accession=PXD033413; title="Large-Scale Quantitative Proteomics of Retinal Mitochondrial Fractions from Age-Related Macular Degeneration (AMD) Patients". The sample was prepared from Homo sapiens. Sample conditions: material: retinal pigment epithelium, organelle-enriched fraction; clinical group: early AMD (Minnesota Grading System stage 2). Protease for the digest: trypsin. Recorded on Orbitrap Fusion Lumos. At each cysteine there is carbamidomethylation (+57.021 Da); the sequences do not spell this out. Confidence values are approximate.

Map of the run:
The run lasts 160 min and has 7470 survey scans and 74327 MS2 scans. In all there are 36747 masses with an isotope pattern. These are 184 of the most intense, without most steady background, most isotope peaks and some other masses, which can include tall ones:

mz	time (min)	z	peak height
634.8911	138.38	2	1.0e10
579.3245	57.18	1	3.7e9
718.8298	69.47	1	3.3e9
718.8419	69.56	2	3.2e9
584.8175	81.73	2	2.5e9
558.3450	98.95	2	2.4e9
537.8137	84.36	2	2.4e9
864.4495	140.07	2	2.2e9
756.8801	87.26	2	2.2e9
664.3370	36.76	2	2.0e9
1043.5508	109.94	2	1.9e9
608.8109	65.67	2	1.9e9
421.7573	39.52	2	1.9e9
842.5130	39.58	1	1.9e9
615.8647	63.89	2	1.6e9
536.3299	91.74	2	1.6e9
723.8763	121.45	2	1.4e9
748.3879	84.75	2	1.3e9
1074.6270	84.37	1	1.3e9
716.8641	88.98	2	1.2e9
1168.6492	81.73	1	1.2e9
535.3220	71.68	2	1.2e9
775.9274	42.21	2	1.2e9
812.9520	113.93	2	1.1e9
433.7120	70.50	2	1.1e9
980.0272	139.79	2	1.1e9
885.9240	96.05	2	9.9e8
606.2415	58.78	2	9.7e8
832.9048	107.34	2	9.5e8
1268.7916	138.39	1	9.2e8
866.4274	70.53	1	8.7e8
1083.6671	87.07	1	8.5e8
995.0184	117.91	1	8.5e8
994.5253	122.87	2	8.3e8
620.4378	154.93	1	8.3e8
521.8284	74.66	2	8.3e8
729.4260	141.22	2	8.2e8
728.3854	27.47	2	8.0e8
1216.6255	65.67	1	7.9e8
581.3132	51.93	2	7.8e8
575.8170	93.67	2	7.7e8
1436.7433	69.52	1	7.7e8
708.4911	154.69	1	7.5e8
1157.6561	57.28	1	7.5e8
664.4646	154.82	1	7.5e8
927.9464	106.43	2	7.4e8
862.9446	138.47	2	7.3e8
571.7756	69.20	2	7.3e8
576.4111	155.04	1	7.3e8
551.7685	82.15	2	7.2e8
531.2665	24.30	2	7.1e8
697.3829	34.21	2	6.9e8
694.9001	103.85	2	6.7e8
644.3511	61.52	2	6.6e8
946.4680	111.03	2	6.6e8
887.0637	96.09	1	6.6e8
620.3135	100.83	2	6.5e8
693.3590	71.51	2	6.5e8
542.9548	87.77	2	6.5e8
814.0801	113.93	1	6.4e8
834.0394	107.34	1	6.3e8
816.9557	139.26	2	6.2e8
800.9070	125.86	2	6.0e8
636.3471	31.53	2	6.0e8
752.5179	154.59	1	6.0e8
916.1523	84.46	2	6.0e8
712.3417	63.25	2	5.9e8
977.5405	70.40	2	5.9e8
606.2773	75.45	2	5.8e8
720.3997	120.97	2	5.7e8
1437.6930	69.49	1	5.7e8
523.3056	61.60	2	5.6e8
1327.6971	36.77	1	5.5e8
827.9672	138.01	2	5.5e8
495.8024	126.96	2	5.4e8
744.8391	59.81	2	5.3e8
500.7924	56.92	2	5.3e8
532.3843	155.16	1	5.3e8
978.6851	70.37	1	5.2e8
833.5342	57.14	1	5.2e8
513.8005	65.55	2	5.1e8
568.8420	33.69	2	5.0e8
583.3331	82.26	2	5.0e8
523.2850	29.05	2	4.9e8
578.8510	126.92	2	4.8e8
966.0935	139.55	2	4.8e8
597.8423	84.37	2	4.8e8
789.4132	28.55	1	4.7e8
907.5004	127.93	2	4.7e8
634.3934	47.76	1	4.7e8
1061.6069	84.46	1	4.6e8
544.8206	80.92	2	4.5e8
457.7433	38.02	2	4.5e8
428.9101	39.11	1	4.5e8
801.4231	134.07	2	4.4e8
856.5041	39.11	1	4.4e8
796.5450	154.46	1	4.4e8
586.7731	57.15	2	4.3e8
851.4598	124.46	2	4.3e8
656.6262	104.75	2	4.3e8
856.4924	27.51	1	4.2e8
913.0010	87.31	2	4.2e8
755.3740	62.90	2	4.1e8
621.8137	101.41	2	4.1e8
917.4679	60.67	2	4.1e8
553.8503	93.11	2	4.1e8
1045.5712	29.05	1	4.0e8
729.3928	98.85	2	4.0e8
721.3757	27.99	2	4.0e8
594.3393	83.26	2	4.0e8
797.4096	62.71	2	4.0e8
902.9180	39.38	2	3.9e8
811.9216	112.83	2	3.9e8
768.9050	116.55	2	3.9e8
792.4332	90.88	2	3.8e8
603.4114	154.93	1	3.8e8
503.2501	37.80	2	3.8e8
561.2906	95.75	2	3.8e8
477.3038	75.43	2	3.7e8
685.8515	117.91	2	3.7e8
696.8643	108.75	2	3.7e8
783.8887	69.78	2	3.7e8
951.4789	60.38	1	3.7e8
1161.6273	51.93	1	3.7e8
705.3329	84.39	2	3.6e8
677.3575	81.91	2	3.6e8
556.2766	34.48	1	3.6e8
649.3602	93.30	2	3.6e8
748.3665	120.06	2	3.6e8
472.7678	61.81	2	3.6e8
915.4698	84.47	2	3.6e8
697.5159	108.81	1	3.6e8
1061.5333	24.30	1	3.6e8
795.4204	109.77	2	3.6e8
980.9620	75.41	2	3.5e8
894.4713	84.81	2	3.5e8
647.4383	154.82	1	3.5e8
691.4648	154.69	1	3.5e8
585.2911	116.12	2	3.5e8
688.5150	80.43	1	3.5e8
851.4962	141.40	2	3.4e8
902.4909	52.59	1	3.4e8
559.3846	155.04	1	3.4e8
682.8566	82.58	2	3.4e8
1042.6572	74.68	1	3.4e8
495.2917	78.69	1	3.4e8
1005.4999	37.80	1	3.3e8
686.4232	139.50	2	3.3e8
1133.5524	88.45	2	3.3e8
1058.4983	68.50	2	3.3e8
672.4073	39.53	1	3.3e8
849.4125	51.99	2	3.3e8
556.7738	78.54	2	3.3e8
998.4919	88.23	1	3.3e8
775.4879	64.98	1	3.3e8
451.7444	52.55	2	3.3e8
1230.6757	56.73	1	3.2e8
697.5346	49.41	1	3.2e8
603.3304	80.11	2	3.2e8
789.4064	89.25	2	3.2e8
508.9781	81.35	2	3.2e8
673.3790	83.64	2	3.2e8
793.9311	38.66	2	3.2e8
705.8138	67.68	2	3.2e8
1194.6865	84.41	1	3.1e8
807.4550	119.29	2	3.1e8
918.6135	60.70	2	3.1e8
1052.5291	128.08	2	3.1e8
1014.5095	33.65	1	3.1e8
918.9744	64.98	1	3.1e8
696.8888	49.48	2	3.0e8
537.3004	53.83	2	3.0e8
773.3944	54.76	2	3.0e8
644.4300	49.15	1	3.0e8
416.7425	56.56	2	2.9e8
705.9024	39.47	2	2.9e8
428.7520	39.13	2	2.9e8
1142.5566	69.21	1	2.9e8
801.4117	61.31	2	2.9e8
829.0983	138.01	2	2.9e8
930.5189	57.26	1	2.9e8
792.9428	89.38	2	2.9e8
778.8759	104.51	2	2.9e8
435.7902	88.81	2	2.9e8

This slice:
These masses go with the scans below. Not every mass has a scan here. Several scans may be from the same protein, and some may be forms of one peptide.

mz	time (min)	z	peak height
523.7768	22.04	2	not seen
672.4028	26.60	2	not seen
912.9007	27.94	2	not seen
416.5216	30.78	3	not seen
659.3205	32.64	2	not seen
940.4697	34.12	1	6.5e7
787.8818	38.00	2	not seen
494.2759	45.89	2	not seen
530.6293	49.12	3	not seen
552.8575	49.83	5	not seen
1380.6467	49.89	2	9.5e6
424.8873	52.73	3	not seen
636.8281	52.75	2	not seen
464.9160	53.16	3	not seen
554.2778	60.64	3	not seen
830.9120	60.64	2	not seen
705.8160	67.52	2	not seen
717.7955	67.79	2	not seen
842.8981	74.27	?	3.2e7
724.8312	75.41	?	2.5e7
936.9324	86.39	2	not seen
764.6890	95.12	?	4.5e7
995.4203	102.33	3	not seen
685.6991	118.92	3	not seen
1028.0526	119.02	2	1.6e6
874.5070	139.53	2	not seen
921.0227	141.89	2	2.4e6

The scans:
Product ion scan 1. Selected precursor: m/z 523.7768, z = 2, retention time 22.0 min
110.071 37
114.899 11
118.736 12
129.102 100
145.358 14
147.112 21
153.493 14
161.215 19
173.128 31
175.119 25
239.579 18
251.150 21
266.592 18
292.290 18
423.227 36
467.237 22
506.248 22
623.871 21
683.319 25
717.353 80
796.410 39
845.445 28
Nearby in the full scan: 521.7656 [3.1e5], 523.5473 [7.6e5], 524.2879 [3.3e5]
ID: LHLQHENR
Confidence: very strong, 98%
Source protein: Adenylate cyclase type 6 (ADCY6, O43306)
Assignments: 110.071 H immonium, 175.119 y1, 251.150 b2, 467.237 y7^2, 683.319 y5, 796.410 y6

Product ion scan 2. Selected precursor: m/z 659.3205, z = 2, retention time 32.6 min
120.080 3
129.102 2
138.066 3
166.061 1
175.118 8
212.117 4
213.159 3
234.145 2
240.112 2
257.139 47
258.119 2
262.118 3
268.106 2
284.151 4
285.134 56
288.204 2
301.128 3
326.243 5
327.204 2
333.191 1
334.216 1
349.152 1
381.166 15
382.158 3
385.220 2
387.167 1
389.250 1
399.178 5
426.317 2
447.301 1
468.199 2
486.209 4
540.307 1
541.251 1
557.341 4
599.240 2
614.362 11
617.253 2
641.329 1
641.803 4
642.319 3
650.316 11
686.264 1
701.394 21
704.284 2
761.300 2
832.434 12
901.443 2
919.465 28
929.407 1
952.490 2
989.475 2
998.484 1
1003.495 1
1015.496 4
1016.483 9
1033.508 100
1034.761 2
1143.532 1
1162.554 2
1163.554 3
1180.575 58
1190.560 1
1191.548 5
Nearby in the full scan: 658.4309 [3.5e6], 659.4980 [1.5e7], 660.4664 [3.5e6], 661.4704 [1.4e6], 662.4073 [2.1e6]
ID: HFNSMSGPATLR
Confidence: very strong, 99%
Source protein: Acyl-coenzyme A thioesterase 9, mitochondrial (ACOT9, Q9Y305)
Assignments: 120.080 F immonium, 175.118 y1, 257.139 a2, 262.118 internal-FN, 285.134 b2, 288.204 y2, 349.152 internal-FNS, 381.166 b3-18, 389.250 y3, 399.178 b3, 468.199 b4-18, 486.209 b4, 557.341 y5, 599.240 b5-18, 614.362 y6, 617.253 b5, 650.316 p-18^2, 686.264 b6-18, 701.394 y7, 704.284 b6, 761.300 b7, 832.434 y8, 919.465 y9, 1015.496 y10-18, 1016.483 y10-17, 1033.508 y10, 1143.532 b11, 1163.554 y11-17, 1180.575 y11

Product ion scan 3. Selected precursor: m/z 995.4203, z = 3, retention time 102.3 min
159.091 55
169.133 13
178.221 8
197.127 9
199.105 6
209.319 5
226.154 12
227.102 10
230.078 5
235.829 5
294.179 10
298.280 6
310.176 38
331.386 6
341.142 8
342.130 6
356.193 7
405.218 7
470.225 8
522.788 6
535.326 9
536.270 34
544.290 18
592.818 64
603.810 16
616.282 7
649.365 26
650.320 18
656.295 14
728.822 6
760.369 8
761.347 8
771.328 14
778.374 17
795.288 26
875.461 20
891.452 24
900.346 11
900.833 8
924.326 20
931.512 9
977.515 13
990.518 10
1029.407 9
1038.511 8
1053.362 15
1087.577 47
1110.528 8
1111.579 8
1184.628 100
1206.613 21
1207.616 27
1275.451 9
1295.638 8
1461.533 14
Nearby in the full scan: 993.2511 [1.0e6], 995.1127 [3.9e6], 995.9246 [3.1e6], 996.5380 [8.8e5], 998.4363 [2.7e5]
ID: KPEDWDEEMDGEWEPPVIQNPEYK + an aluminium ion in place of three protons (+23.958 Da) (site open)
Confidence: strong, 90%
Source protein: Calreticulin (CALR, P27797)
Assignments: 159.091 W immonium, 169.133 internal-PV-28, 197.127 internal-PV, 226.154 b2, 227.102 b4-17^2, 294.179 internal-PPV, 310.176 y2, 341.142 internal-NPE, 342.130 internal-PED, 356.193 internal-IQN, 470.225 b4, 535.326 internal-PPVIQ, 536.270 y4, 544.290 y9^2, 592.818 y10^2, 649.365 internal-PPVIQN, 650.320 y5, 656.295 b5, 760.369 y6-18, 761.347 y6-17, 778.374 y6, 795.288 b6, 891.452 y7, 924.326 b7, 990.518 y8, 1053.362 b8, 1087.577 y9, 1184.628 y10, 1295.638 y11-18

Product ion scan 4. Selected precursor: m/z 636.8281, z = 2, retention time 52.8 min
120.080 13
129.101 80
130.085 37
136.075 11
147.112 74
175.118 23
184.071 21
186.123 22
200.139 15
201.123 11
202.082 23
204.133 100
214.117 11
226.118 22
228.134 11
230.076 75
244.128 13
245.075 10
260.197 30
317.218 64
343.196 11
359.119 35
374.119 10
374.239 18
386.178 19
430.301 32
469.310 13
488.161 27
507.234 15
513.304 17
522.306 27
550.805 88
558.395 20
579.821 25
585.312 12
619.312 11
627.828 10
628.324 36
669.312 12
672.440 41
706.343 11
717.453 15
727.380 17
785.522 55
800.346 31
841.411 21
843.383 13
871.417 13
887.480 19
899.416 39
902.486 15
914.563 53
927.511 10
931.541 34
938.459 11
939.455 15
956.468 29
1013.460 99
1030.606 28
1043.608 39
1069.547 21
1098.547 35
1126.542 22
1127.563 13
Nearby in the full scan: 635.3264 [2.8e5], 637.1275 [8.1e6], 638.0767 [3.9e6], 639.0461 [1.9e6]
ID: GDGRPWMVNIK
Confidence: very strong, 99%
Source protein: Complex I intermediate-associated protein 30, mitochondrial (NDUFAF1, Q9Y375)
Assignments: 129.101 y1-18, 130.085 y1-17, 147.112 y1, 202.082 a3, 230.076 b3, 260.197 y2, 374.239 y3, 386.178 b4, 507.234 b9^2, 550.805 y9^2, 627.828 p-18^2, 669.312 b6, 800.346 b7, 871.417 a8, 887.480 y7, 899.416 b8, 1013.460 b9, 1098.547 a10, 1126.542 b10

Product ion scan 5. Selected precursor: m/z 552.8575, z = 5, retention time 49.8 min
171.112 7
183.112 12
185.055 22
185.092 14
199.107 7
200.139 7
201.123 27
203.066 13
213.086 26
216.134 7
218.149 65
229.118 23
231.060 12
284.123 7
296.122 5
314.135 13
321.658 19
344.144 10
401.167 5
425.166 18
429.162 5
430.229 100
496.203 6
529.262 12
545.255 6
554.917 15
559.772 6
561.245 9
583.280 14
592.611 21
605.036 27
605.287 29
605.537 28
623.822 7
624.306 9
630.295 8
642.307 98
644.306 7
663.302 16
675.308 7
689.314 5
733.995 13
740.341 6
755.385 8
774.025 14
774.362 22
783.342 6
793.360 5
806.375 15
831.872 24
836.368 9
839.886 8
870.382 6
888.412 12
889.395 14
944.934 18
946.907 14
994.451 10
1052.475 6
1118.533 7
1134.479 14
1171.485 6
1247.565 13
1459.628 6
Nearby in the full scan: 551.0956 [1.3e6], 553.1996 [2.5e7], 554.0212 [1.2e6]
ID: IDDPTDSKPEDWDKPEHIPDPDAK
Confidence: very strong, 99%
Source protein: Calreticulin (CALR, P27797)
Assignments: 171.112 internal-PT-28, 185.055 internal-DS-18, 185.092 internal-DP-28, 199.107 internal-PT, 200.139 y2-18, 201.123 a2, 203.066 internal-DS, 213.086 internal-DP, 216.134 internal-SK, 218.149 y2, 229.118 b2, 231.060 internal-DD, 284.123 internal-PDA, 296.122 internal-DPT-18, 314.135 internal-DPT, 321.658 y6^2, 344.144 b3, 401.167 internal-PTDS, 425.166 internal-PDPD, 429.162 internal-DDPT, 430.229 y4, 496.203 internal-PDPDA, 529.262 internal-PTDSK, 545.255 y5, 559.772 y10^2, 623.822 y11^2, 630.295 y16^3, 642.307 y6, 740.341 y19^3, 755.385 y7, 774.025 y20^3, 774.362 y20^3 iso1, 806.375 y21^3, 870.382 b15^2, 944.934 y16^2, 1118.533 y10

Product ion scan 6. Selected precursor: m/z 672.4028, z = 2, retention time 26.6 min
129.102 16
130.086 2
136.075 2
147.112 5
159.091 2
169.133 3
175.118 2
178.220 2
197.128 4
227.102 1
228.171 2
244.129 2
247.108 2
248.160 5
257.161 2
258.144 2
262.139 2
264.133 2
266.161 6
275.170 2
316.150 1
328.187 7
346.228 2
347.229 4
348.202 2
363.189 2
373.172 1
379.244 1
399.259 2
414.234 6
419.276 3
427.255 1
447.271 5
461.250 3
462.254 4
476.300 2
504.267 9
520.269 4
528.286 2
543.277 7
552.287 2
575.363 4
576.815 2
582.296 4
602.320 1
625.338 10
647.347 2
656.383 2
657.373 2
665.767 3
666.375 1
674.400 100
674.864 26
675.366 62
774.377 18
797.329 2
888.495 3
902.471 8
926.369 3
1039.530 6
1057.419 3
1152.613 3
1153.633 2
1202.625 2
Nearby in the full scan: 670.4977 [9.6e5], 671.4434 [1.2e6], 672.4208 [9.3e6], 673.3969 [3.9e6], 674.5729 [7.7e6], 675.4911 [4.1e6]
ID: no confident match

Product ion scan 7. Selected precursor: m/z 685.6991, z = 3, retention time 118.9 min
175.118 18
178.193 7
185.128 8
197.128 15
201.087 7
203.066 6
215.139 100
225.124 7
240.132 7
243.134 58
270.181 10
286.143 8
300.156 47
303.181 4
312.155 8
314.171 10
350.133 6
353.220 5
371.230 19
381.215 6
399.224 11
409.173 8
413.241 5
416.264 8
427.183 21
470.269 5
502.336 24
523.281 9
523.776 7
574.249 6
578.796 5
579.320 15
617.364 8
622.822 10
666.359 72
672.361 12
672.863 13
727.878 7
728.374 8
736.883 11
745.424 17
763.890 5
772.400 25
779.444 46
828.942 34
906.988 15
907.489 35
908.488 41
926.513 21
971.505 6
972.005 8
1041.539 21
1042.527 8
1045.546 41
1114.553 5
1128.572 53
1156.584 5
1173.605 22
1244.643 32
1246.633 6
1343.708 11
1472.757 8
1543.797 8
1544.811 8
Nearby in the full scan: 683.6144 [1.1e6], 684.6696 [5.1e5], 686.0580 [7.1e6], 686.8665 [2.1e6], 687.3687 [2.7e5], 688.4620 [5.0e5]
ID: LEGVLAEVAQHYQDTLIR
Confidence: very strong, 99%
Source protein: Ras GTPase-activating-like protein IQGAP1 (IQGAP1, P46940)
Assignments: 175.118 y1, 185.128 internal-LA, 201.087 internal-AE, 215.139 a2, 225.124 b2-18, 243.134 b2, 270.181 internal-GVL, 286.143 internal-EGV, 300.156 b3, 314.171 internal-LAE, 371.230 a4, 381.215 b4-18, 399.224 b4, 413.241 internal-VLAE, 502.336 y4, 523.281 y8^2, 578.796 y9-17^2, 617.364 y5, 622.822 y10^2, 672.361 y11^2, 672.863 y11^2 iso1, 727.878 y12-18^2, 728.374 y12-17^2, 736.883 y12^2, 745.424 y6, 763.890 y13-17^2, 772.400 y13^2, 828.942 y14^2, 906.988 y16^2, 908.488 y7, 971.505 y17^2, 972.005 y17^2 iso1, 1045.546 y8, 1156.584 y9-17, 1173.605 y9, 1244.643 y10, 1343.708 y11, 1472.757 y12, 1543.797 y13, 1544.811 y13 iso1
Looks chimeric with: ELSDFISYLQR, 2+, precursor 685.85. Ions: 303.181 y2, 416.264 y3, 666.359 y5, 779.444 y6, 926.513 y7, 1041.539 y8, 1128.572 y9

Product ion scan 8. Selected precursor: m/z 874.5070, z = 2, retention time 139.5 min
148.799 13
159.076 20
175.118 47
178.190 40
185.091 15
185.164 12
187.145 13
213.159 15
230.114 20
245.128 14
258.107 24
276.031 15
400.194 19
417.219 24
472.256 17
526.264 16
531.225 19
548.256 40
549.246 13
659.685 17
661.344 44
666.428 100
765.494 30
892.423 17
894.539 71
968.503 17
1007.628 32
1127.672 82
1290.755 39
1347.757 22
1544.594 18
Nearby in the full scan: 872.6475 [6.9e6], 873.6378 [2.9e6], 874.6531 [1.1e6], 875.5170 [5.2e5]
ID: LVTSGPWLEVPPIALR
Confidence: very strong, 99%
Source protein: Tectonin beta-propeller repeat-containing protein 1 (TECPR1, Q7Z6L1)
Assignments: 175.118 y1, 185.164 a2, 213.159 b2, 526.264 internal-PWLE, 666.428 y6, 765.494 y7, 894.539 y8, 1007.628 y9, 1290.755 y11, 1347.757 y12

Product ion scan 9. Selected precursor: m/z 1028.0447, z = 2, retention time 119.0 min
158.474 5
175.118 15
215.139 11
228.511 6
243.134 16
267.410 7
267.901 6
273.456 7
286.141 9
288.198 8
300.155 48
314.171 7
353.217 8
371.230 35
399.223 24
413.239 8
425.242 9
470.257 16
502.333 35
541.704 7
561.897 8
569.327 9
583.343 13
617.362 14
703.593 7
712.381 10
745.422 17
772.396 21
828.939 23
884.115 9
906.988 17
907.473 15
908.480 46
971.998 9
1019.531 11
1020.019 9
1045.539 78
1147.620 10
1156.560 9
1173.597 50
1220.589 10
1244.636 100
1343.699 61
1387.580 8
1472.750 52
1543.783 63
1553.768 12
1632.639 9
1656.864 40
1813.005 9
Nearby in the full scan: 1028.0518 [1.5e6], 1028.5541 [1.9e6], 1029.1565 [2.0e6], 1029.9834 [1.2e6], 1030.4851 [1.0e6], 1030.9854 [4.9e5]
The same neutral mass as scan 7, in a different charge state and at about the same time. Recurring here: scan 7's y9, y10, y11, y12, y13, y13^2, y14^2 and y16^2.
ID: LEGVLAEVAQHYQDTLIR
Confidence: very strong, 99%
Source protein: Ras GTPase-activating-like protein IQGAP1 (IQGAP1, P46940)
Assignments: 175.118 y1, 215.139 a2, 243.134 b2, 286.141 internal-EGV, 288.198 y2, 300.155 b3, 314.171 internal-LAE, 371.230 a4, 399.223 b4, 413.239 internal-VLAE, 502.333 y4, 583.343 b6, 617.362 y5, 712.381 b7, 745.422 y6, 772.396 y13^2, 828.939 y14^2, 906.988 y16^2, 908.480 y7, 1019.531 p-17^2, 1045.539 y8, 1147.620 b11, 1156.560 y9-17, 1173.597 y9, 1244.636 y10, 1343.699 y11, 1472.750 y12, 1543.783 y13, 1553.768 b14, 1656.864 y14

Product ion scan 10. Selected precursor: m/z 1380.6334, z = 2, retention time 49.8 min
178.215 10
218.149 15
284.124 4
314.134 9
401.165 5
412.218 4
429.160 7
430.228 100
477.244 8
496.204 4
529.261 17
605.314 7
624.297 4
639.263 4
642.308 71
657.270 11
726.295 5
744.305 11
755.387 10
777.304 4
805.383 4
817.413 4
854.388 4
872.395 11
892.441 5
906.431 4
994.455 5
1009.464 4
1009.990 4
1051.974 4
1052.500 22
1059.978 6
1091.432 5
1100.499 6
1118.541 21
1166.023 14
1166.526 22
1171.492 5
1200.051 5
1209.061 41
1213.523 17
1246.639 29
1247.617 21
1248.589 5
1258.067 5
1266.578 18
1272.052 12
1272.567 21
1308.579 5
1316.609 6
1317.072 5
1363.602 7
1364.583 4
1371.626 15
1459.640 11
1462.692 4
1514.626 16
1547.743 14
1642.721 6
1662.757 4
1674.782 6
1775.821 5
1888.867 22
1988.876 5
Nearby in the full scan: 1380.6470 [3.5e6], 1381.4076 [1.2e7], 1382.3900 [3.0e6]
Same neutral mass as scan 5, at another charge and at about the same time. The peaks in common include scan 5's y2, y4, y6, y7 and y10.
ID: IDDPTDSKPEDWDKPEHIPDPDAK
Confidence: very strong, 99%
Source protein: Calreticulin (CALR, P27797)
Assignments: 218.149 y2, 284.124 internal-PDA, 314.134 internal-DPT, 401.165 internal-PTDS, 412.218 y4-18, 429.160 internal-DDPT, 430.228 y4, 477.244 internal-PEHI, 496.204 internal-PDPDA, 529.261 internal-PTDSK, 624.297 y6-18, 639.263 b6-18, 642.308 y6, 657.270 b6, 726.295 b7-18, 744.305 b7, 755.387 y7, 854.388 b8-18, 872.395 b8, 892.441 y8, 1052.500 y18^2, 1059.978 b18^2, 1118.541 y10, 1166.023 b20^2, 1166.526 b20^2 iso1, 1200.051 y21-18^2, 1209.061 y21^2, 1213.523 b11, 1246.639 y11, 1258.067 y22-17^2, 1266.578 y22^2, 1272.052 b22^2, 1371.626 p-18^2, 1514.626 b13, 1547.743 y13, 1642.721 b14, 1662.757 y14, 1888.867 y16

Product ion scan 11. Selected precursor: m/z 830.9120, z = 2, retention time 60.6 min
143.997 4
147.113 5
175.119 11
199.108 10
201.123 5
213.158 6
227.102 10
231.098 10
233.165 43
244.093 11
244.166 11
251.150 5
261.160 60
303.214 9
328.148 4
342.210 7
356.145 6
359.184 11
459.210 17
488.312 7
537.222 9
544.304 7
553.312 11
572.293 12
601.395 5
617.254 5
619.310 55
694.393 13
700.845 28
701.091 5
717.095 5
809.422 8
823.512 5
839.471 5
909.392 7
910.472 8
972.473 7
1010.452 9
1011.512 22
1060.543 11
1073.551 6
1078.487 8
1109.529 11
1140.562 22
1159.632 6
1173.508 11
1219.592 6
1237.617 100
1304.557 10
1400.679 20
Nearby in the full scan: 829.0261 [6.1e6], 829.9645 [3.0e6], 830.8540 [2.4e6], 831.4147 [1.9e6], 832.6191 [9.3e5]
ID: IFYPETTDIYDRK
Confidence: very strong, 99%
Source protein: Ras GTPase-activating-like protein IQGAP1 (IQGAP1, P46940)
Assignments: 147.113 y1, 199.108 internal-PE-28, 227.102 internal-PE, 231.098 internal-ET, 233.165 a2, 261.160 b2, 303.214 y2, 619.310 y10^2, 694.393 y5, 700.845 y11^2, 809.422 y6, 910.472 y7, 1011.512 y8, 1140.562 y9, 1219.592 y10-18, 1237.617 y10, 1400.679 y11

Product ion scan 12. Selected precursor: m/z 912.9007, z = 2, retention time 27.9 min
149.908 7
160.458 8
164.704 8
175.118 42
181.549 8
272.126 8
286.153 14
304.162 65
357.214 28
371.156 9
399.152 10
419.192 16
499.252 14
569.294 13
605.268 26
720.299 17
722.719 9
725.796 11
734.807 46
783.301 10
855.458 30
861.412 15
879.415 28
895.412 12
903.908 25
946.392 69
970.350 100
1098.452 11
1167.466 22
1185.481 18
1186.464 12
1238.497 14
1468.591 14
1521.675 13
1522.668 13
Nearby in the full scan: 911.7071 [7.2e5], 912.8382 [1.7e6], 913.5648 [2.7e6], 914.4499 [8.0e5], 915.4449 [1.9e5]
ID: IKDPDASKPEDWDER plus an aluminium ion in place of three protons (+23.958 Da), site not determined
Confidence: strong, 90%
Source protein: Calreticulin (CALR, P27797)
Assignments: 175.118 y1, 286.153 y2-18, 304.162 y2, 357.214 b3, 371.156 internal-PDAS, 399.152 internal-DPDA, 419.192 y3, 499.252 internal-PDASK, 569.294 b5, 605.268 y4, 720.299 y5, 725.796 y12-18^2, 734.807 y12^2, 783.301 y13-18^2, 855.458 b8, 903.908 p-18^2, 970.350 y7, 1098.452 y8, 1167.466 y9-18, 1185.481 y9, 1238.497 y10-18, 1468.591 y12

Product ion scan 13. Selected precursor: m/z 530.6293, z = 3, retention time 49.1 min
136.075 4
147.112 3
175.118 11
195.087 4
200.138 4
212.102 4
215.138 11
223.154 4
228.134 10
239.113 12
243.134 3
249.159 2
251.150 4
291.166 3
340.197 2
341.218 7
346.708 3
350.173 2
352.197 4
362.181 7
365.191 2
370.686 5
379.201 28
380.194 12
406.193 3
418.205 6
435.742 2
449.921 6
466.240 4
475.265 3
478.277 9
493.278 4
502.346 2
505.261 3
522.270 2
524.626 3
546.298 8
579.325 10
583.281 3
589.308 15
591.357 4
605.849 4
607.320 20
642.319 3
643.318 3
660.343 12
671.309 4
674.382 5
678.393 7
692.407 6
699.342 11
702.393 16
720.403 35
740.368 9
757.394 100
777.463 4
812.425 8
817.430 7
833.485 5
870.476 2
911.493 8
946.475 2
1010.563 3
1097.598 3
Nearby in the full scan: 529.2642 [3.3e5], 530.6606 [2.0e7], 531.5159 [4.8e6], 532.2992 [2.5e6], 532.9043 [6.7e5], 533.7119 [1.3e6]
ID: ELHINLIPNKQDR
Confidence: very strong, 99%
Source protein: Heat shock protein HSP 90-alpha (HSP90AA1, P07900)
Assignments: 175.118 y1, 200.138 internal-IN-28, 212.102 internal-PN, 215.138 a2, 223.154 internal-LH-28, 228.134 internal-IN, 243.134 b2, 251.150 internal-LH, 340.197 internal-PNK, 341.218 internal-INL, 352.197 a3, 362.181 b3-18, 365.191 internal-HIN, 370.686 y6-17^2, 379.201 y6^2, 380.194 b3, 418.205 y3, 435.742 y7^2, 449.921 y11^3, 475.265 b4-18, 478.277 internal-LHIN, 493.278 b4, 524.626 p-18^3, 546.298 y4, 579.325 a5, 583.281 internal-PNKQD, 589.308 b5-18, 605.849 y10^2, 607.320 b5, 643.318 y5-17, 660.343 y5, 674.382 y11^2, 692.407 a6, 702.393 b6-18, 720.403 b6, 740.368 y6-17, 757.394 y6, 833.485 b7, 870.476 y7, 1097.598 y9

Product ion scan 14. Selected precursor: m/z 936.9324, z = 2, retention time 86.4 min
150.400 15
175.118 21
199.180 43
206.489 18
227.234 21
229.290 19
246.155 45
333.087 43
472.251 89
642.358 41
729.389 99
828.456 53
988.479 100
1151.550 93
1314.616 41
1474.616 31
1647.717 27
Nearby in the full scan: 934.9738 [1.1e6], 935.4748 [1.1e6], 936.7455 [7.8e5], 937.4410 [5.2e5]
ID: ILGDCYYCVSGLPEAR
Confidence: very strong, 99%
Source protein: Adenylate cyclase type 6 (ADCY6, O43306) (or a close relative)
Assignments: 175.118 y1, 199.180 a2, 246.155 y2, 333.087 internal-GDC, 472.251 y4, 642.358 y6, 729.389 y7, 828.456 y8, 988.479 y9, 1151.550 y10, 1314.616 y11

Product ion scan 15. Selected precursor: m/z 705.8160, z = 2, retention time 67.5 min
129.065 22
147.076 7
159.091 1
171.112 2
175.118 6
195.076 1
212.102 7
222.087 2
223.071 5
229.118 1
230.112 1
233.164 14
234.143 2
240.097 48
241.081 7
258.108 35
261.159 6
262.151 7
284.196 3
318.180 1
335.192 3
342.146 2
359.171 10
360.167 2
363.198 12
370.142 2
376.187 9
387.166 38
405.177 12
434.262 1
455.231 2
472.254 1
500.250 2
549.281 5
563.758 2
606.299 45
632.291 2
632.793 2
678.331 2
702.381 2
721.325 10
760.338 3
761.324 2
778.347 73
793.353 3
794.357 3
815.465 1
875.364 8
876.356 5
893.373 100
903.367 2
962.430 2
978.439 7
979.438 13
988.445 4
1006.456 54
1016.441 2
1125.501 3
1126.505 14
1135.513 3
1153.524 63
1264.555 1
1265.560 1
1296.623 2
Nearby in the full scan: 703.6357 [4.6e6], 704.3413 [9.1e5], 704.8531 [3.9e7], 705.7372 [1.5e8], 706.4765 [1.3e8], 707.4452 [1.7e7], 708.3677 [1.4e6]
ID: EQFLDGDGWTSR
Confidence: very strong, 99%
Source protein: Calreticulin (CALR, P27797)
Assignments: 159.091 W immonium, 175.118 y1, 229.118 internal-LD, 230.112 a2, 233.164 internal-FL-28, 240.097 b2-18, 241.081 b2-17, 258.108 b2, 261.159 internal-FL, 262.151 y2, 363.198 y3, 376.187 internal-FLD, 387.166 b3-18, 405.177 b3, 500.250 b4-18, 549.281 y4, 606.299 y5, 632.291 y11-18^2, 632.793 y11-18^2 iso1, 721.325 y6, 760.338 y7-18, 761.324 y7-17, 778.347 y7, 875.364 y8-18, 893.373 y8, 988.445 y9-18, 1006.456 y9, 1135.513 y10-18, 1153.524 y10, 1264.555 y11-17, 1265.560 y11-17 iso1
Looks chimeric with: IGIFGQDEDVTSK, 2+, precursor 704.85. Ions: 171.112 b2, 234.143 y2, 284.196 b3, 335.192 y3, 434.262 y4, 678.331 y6, 793.353 y7, 978.439 y9, 1125.501 y10

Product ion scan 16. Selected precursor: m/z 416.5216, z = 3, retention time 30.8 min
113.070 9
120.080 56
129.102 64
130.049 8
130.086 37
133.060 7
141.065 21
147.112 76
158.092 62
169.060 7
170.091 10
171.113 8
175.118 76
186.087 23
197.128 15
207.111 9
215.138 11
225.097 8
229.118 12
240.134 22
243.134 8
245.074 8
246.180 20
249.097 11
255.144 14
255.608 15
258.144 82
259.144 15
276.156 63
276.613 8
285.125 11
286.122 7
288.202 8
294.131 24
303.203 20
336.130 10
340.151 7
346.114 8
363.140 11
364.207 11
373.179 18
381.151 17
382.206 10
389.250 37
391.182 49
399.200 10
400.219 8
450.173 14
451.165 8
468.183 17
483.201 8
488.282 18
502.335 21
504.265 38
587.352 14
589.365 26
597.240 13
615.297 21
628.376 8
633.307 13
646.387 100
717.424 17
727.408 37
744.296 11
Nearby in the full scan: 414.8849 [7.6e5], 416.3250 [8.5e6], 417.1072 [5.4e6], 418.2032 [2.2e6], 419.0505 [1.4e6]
ID: DQHSFELDEK
Confidence: very strong, 99%
Source protein: Atlastin-3 (ATL3, Q6DD88)
Assignments: 120.080 F immonium, 129.102 y1-18, 130.086 y1-17, 147.112 y1, 258.144 y2-18, 276.156 y2, 363.140 b3-18, 381.151 b3, 391.182 y3, 450.173 b4-18, 468.183 b4, 504.265 y4, 597.240 b5-18, 615.297 y5-18, 633.307 y5, 744.296 b6

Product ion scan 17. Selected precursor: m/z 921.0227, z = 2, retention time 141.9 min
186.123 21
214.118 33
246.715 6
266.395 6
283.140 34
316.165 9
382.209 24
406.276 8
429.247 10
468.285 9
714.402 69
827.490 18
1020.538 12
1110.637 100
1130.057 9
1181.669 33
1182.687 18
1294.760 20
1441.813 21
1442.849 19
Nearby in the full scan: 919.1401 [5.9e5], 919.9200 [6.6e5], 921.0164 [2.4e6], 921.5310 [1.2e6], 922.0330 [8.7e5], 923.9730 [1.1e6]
ID: NVSVFLAPSVLPLLEDK
Confidence: strong, 90%
Source protein: Adenine nucleotide translocase lysine N-methyltransferase (ANTKMT, Q9BQD7)
Assignments: 186.123 a2, 214.118 b2, 283.140 b3-18, 382.209 b4-18, 429.247 internal-FLAP, 714.402 y6, 827.490 y7, 1110.637 y10, 1181.669 y11, 1294.760 y12

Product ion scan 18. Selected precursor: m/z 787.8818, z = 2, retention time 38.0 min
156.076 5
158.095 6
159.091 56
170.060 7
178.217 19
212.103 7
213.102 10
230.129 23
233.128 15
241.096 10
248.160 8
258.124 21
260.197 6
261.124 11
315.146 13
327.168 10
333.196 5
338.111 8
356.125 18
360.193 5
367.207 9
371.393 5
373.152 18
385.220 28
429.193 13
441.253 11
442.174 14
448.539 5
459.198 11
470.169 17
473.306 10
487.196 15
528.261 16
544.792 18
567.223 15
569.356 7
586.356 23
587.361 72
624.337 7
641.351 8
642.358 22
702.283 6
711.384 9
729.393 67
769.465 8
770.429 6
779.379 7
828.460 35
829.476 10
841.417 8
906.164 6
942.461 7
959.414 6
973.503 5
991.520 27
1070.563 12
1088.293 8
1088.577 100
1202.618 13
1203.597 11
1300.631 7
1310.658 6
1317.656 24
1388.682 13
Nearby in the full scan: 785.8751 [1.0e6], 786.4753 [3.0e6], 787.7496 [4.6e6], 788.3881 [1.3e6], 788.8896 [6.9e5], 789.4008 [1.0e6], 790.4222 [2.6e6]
ID: WADNPYVSGTVHTK
Confidence: very strong, 99%
Source protein: VPS10 domain-containing receptor SorCS2 (SORCS2, Q96PQ0)
Assignments: 159.091 W immonium, 212.103 internal-NP, 230.129 a2, 233.128 internal-PY-28, 248.160 y2, 258.124 b2, 261.124 internal-PY, 360.193 internal-PYV, 367.207 y3-18, 373.152 b3, 385.220 y3, 459.198 a4, 470.169 b4-17, 487.196 b4, 544.792 y10^2, 567.223 b5-17, 642.358 y6, 711.384 y7-18, 729.393 y7, 779.379 p-17^2, 828.460 y8, 991.520 y9, 1070.563 y10-18, 1088.577 y10, 1202.618 y11, 1300.631 y12-17, 1317.656 y12, 1388.682 y13

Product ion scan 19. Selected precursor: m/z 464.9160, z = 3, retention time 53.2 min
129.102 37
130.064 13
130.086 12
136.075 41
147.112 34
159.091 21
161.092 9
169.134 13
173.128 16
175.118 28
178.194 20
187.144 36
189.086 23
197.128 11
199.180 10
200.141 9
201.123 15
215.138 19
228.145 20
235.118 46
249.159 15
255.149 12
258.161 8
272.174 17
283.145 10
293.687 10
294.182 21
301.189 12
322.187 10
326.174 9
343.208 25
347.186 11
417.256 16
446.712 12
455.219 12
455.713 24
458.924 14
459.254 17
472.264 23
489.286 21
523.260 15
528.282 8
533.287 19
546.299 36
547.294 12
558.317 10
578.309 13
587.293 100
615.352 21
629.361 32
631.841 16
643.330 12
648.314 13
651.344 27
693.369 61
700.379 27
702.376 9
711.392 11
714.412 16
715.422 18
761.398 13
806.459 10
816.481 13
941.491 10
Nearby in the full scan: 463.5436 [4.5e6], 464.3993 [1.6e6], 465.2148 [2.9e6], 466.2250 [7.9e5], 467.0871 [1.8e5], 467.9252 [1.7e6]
ID: RAPFDLFENRK
Confidence: very strong, 99%
Source protein: Heat shock protein HSP 90-alpha (HSP90AA1, P07900)
Assignments: 129.102 y1-18, 130.086 y1-17, 147.112 y1, 228.145 b2, 347.186 y5^2, 417.256 y3, 472.264 b4, 528.282 y4-18, 546.299 y4, 587.293 b5, 693.369 y5, 700.379 b6, 806.459 y6

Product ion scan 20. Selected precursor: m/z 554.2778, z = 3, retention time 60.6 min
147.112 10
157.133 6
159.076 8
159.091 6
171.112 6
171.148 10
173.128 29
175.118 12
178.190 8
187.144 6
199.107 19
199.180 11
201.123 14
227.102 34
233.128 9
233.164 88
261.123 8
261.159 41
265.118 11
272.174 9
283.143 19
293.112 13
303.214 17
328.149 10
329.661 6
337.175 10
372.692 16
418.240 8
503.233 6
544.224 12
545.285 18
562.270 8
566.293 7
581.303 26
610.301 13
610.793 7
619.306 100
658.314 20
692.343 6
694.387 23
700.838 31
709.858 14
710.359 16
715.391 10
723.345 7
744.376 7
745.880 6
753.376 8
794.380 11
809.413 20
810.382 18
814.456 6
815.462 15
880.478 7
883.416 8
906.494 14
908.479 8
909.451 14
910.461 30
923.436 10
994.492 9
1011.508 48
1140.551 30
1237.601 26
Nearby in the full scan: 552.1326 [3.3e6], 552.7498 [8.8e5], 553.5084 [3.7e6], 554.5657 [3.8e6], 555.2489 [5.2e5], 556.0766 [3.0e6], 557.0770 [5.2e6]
Same neutral mass as scan 11, at another charge and at about the same time. The peaks in common include scan 11's y5, y6, y7, y8, y9, y10, y10^2 and y11^2.
ID: IFYPETTDIYDRK
Confidence: very strong, 99%
Source protein: Ras GTPase-activating-like protein IQGAP1 (IQGAP1, P46940)
Assignments: 147.112 y1, 199.107 internal-PE-28, 227.102 internal-PE, 233.128 internal-YP-28, 233.164 a2, 261.123 internal-YP, 261.159 b2, 303.214 y2, 328.149 internal-PET, 418.240 y3, 544.224 internal-PETTD, 562.270 y9-17^2, 581.303 y4, 610.301 y10-18^2, 610.793 y10-17^2, 619.306 y10^2, 694.387 y5, 700.838 y11^2, 809.413 y6, 910.461 y7, 1011.508 y8, 1140.551 y9, 1237.601 y10

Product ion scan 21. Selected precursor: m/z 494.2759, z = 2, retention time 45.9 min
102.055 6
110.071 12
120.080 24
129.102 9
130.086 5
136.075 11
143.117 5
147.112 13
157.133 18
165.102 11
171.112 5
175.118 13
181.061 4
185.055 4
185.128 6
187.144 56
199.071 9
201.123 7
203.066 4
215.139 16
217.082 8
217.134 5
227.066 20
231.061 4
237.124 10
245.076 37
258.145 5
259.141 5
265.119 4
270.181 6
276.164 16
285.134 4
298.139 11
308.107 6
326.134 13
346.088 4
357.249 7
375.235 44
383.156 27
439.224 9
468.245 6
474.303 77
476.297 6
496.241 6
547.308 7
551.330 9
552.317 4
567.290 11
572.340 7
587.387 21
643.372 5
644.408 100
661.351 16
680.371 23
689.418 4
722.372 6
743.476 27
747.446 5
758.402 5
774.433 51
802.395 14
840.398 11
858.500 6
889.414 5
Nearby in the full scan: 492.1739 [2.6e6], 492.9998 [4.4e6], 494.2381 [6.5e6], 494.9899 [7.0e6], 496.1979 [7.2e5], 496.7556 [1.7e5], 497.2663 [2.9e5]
ID: EDVGLVVTR
Confidence: very strong, 99%
Source protein: VPS10 domain-containing receptor SorCS2 (SORCS2, Q96PQ0)
Assignments: 102.055 a1, 143.117 internal-GL-28, 171.112 internal-GL, 175.118 y1, 201.123 internal-VT, 217.082 a2, 227.066 b2-18, 245.076 b2, 259.141 y2-17, 270.181 internal-VGL, 276.164 y2, 326.134 b3-18, 375.235 y3, 383.156 b4-18, 474.303 y4, 496.241 b5-18, 587.387 y5, 644.408 y6, 743.476 y7, 858.500 y8

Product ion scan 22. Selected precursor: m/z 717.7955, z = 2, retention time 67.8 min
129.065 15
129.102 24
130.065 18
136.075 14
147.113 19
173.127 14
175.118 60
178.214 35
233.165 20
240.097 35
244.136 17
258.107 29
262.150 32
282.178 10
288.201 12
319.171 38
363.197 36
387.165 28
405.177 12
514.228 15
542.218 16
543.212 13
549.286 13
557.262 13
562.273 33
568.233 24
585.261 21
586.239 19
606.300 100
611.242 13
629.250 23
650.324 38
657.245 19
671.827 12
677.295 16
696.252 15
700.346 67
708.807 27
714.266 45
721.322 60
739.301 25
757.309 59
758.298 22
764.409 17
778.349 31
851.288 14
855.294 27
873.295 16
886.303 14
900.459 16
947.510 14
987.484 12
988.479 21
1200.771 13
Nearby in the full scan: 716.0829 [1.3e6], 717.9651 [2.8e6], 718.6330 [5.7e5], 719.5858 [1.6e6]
Compared with scan 15, this peptide measures about 23.96 Da heavier. Shared peaks include scan 15's b3, y1, y2, y3, y4, y5, y6 and y7.
ID: EQFLDGDGWTSR and an aluminium ion in place of three protons (+23.958 Da), position not fixed by the fragments
Confidence: strong, 90%
Source protein: Calreticulin (CALR, P27797)
Assignments: 175.118 y1, 240.097 b2-18, 244.136 y2-18, 258.107 b2, 262.150 y2, 363.197 y3, 387.165 b3-18, 405.177 b3, 549.286 y4, 606.300 y5, 629.250 a5, 657.245 b5, 696.252 b6-18, 714.266 b6, 721.322 y6, 778.349 y7, 886.303 b8

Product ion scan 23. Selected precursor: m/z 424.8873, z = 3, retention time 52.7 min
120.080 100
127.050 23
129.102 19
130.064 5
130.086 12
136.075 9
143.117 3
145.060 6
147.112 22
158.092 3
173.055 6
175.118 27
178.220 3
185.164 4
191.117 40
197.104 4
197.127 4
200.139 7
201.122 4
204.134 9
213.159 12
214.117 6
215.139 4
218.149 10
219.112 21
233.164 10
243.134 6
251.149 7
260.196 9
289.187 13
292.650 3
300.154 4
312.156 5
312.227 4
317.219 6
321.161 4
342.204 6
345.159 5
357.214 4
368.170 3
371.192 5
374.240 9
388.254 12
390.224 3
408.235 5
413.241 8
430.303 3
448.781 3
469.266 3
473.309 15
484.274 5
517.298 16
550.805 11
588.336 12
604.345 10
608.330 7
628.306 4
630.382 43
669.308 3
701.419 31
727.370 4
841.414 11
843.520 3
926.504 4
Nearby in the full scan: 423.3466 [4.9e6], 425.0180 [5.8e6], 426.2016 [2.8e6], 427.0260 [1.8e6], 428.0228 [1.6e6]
The same neutral mass as scan 4, in a different charge state and at about the same time. Recurring here: that scan's b6, y1, y2, y3 and y9^2.
ID: GDGRPWMVNIK
Confidence: very strong, 99%
Source protein: Complex I intermediate-associated protein 30, mitochondrial (NDUFAF1, Q9Y375)
Assignments: 129.102 y1-18, 130.086 y1-17, 145.060 a2, 147.112 y1, 173.055 b2, 260.196 y2, 357.214 y3-17, 368.170 b4-18, 374.240 y3, 473.309 y4, 550.805 y9^2, 604.345 y5, 669.308 b6

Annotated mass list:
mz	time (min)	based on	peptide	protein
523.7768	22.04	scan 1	LHLQHENR	ADCY6
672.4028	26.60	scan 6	not assigned	-
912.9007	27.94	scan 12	IKDPDASKPEDWDER and an aluminium ion in place of three protons (+23.958 Da), position not fixed by the fragments	CALR
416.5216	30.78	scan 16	DQHSFELDEK	ATL3
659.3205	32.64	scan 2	HFNSMSGPATLR	ACOT9
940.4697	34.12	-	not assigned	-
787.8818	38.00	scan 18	WADNPYVSGTVHTK	SORCS2
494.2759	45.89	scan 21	EDVGLVVTR	SORCS2
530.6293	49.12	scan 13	ELHINLIPNKQDR	HSP90AA1
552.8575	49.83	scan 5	IDDPTDSKPEDWDKPEHIPDPDAK	CALR
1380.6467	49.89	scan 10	IDDPTDSKPEDWDKPEHIPDPDAK	CALR
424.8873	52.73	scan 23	GDGRPWMVNIK	NDUFAF1
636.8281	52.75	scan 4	GDGRPWMVNIK	NDUFAF1
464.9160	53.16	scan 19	RAPFDLFENRK	HSP90AA1
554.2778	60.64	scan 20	IFYPETTDIYDRK	IQGAP1
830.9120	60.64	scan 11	IFYPETTDIYDRK	IQGAP1
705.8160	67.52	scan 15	EQFLDGDGWTSR	CALR
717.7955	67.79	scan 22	EQFLDGDGWTSR, carrying an aluminium ion in place of three protons (+23.958 Da) at an undetermined site	CALR
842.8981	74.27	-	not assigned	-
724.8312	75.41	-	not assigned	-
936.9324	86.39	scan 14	ILGDCYYCVSGLPEAR	ADCY6 (or a close relative)
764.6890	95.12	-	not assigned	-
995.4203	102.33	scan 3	KPEDWDEEMDGEWEPPVIQNPEYK with an aluminium ion in place of three protons (+23.958 Da); the site is not settled	CALR
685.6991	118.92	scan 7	LEGVLAEVAQHYQDTLIR	IQGAP1
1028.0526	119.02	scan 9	LEGVLAEVAQHYQDTLIR	IQGAP1
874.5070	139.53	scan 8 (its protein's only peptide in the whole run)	LVTSGPWLEVPPIALR	TECPR1 (rests on one peptide)
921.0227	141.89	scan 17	NVSVFLAPSVLPLLEDK	ANTKMT

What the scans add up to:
- Scans 1 and 14: 2 peptides of Adenylate cyclase type 6 (ADCY6, O43306). These scans cover residues 329-336 and 425-440 of its 1168 residues. 1 of the peptides could also come from a close relative.
- Scans 3, 5, 10, 12, 15 and 22: 4 peptides of Calreticulin (CALR, P27797). These scans cover residues 25-36, 208-222 and 225-272 of its 417 residues.
- Scans 7, 9, 11 and 20: 2 peptides of Ras GTPase-activating-like protein IQGAP1 (IQGAP1, P46940). These scans cover residues 131-143 and 568-585 of its 1657 residues.
- Scans 13 and 19: 2 peptides of Heat shock protein HSP 90-alpha (HSP90AA1, P07900). These scans cover residues 75-87 and 346-356 of its 732 residues.
- Scans 18 and 21: 2 peptides of VPS10 domain-containing receptor SorCS2 (SORCS2, Q96PQ0). These scans cover residues 507-520 and 982-990 of its 1159 residues.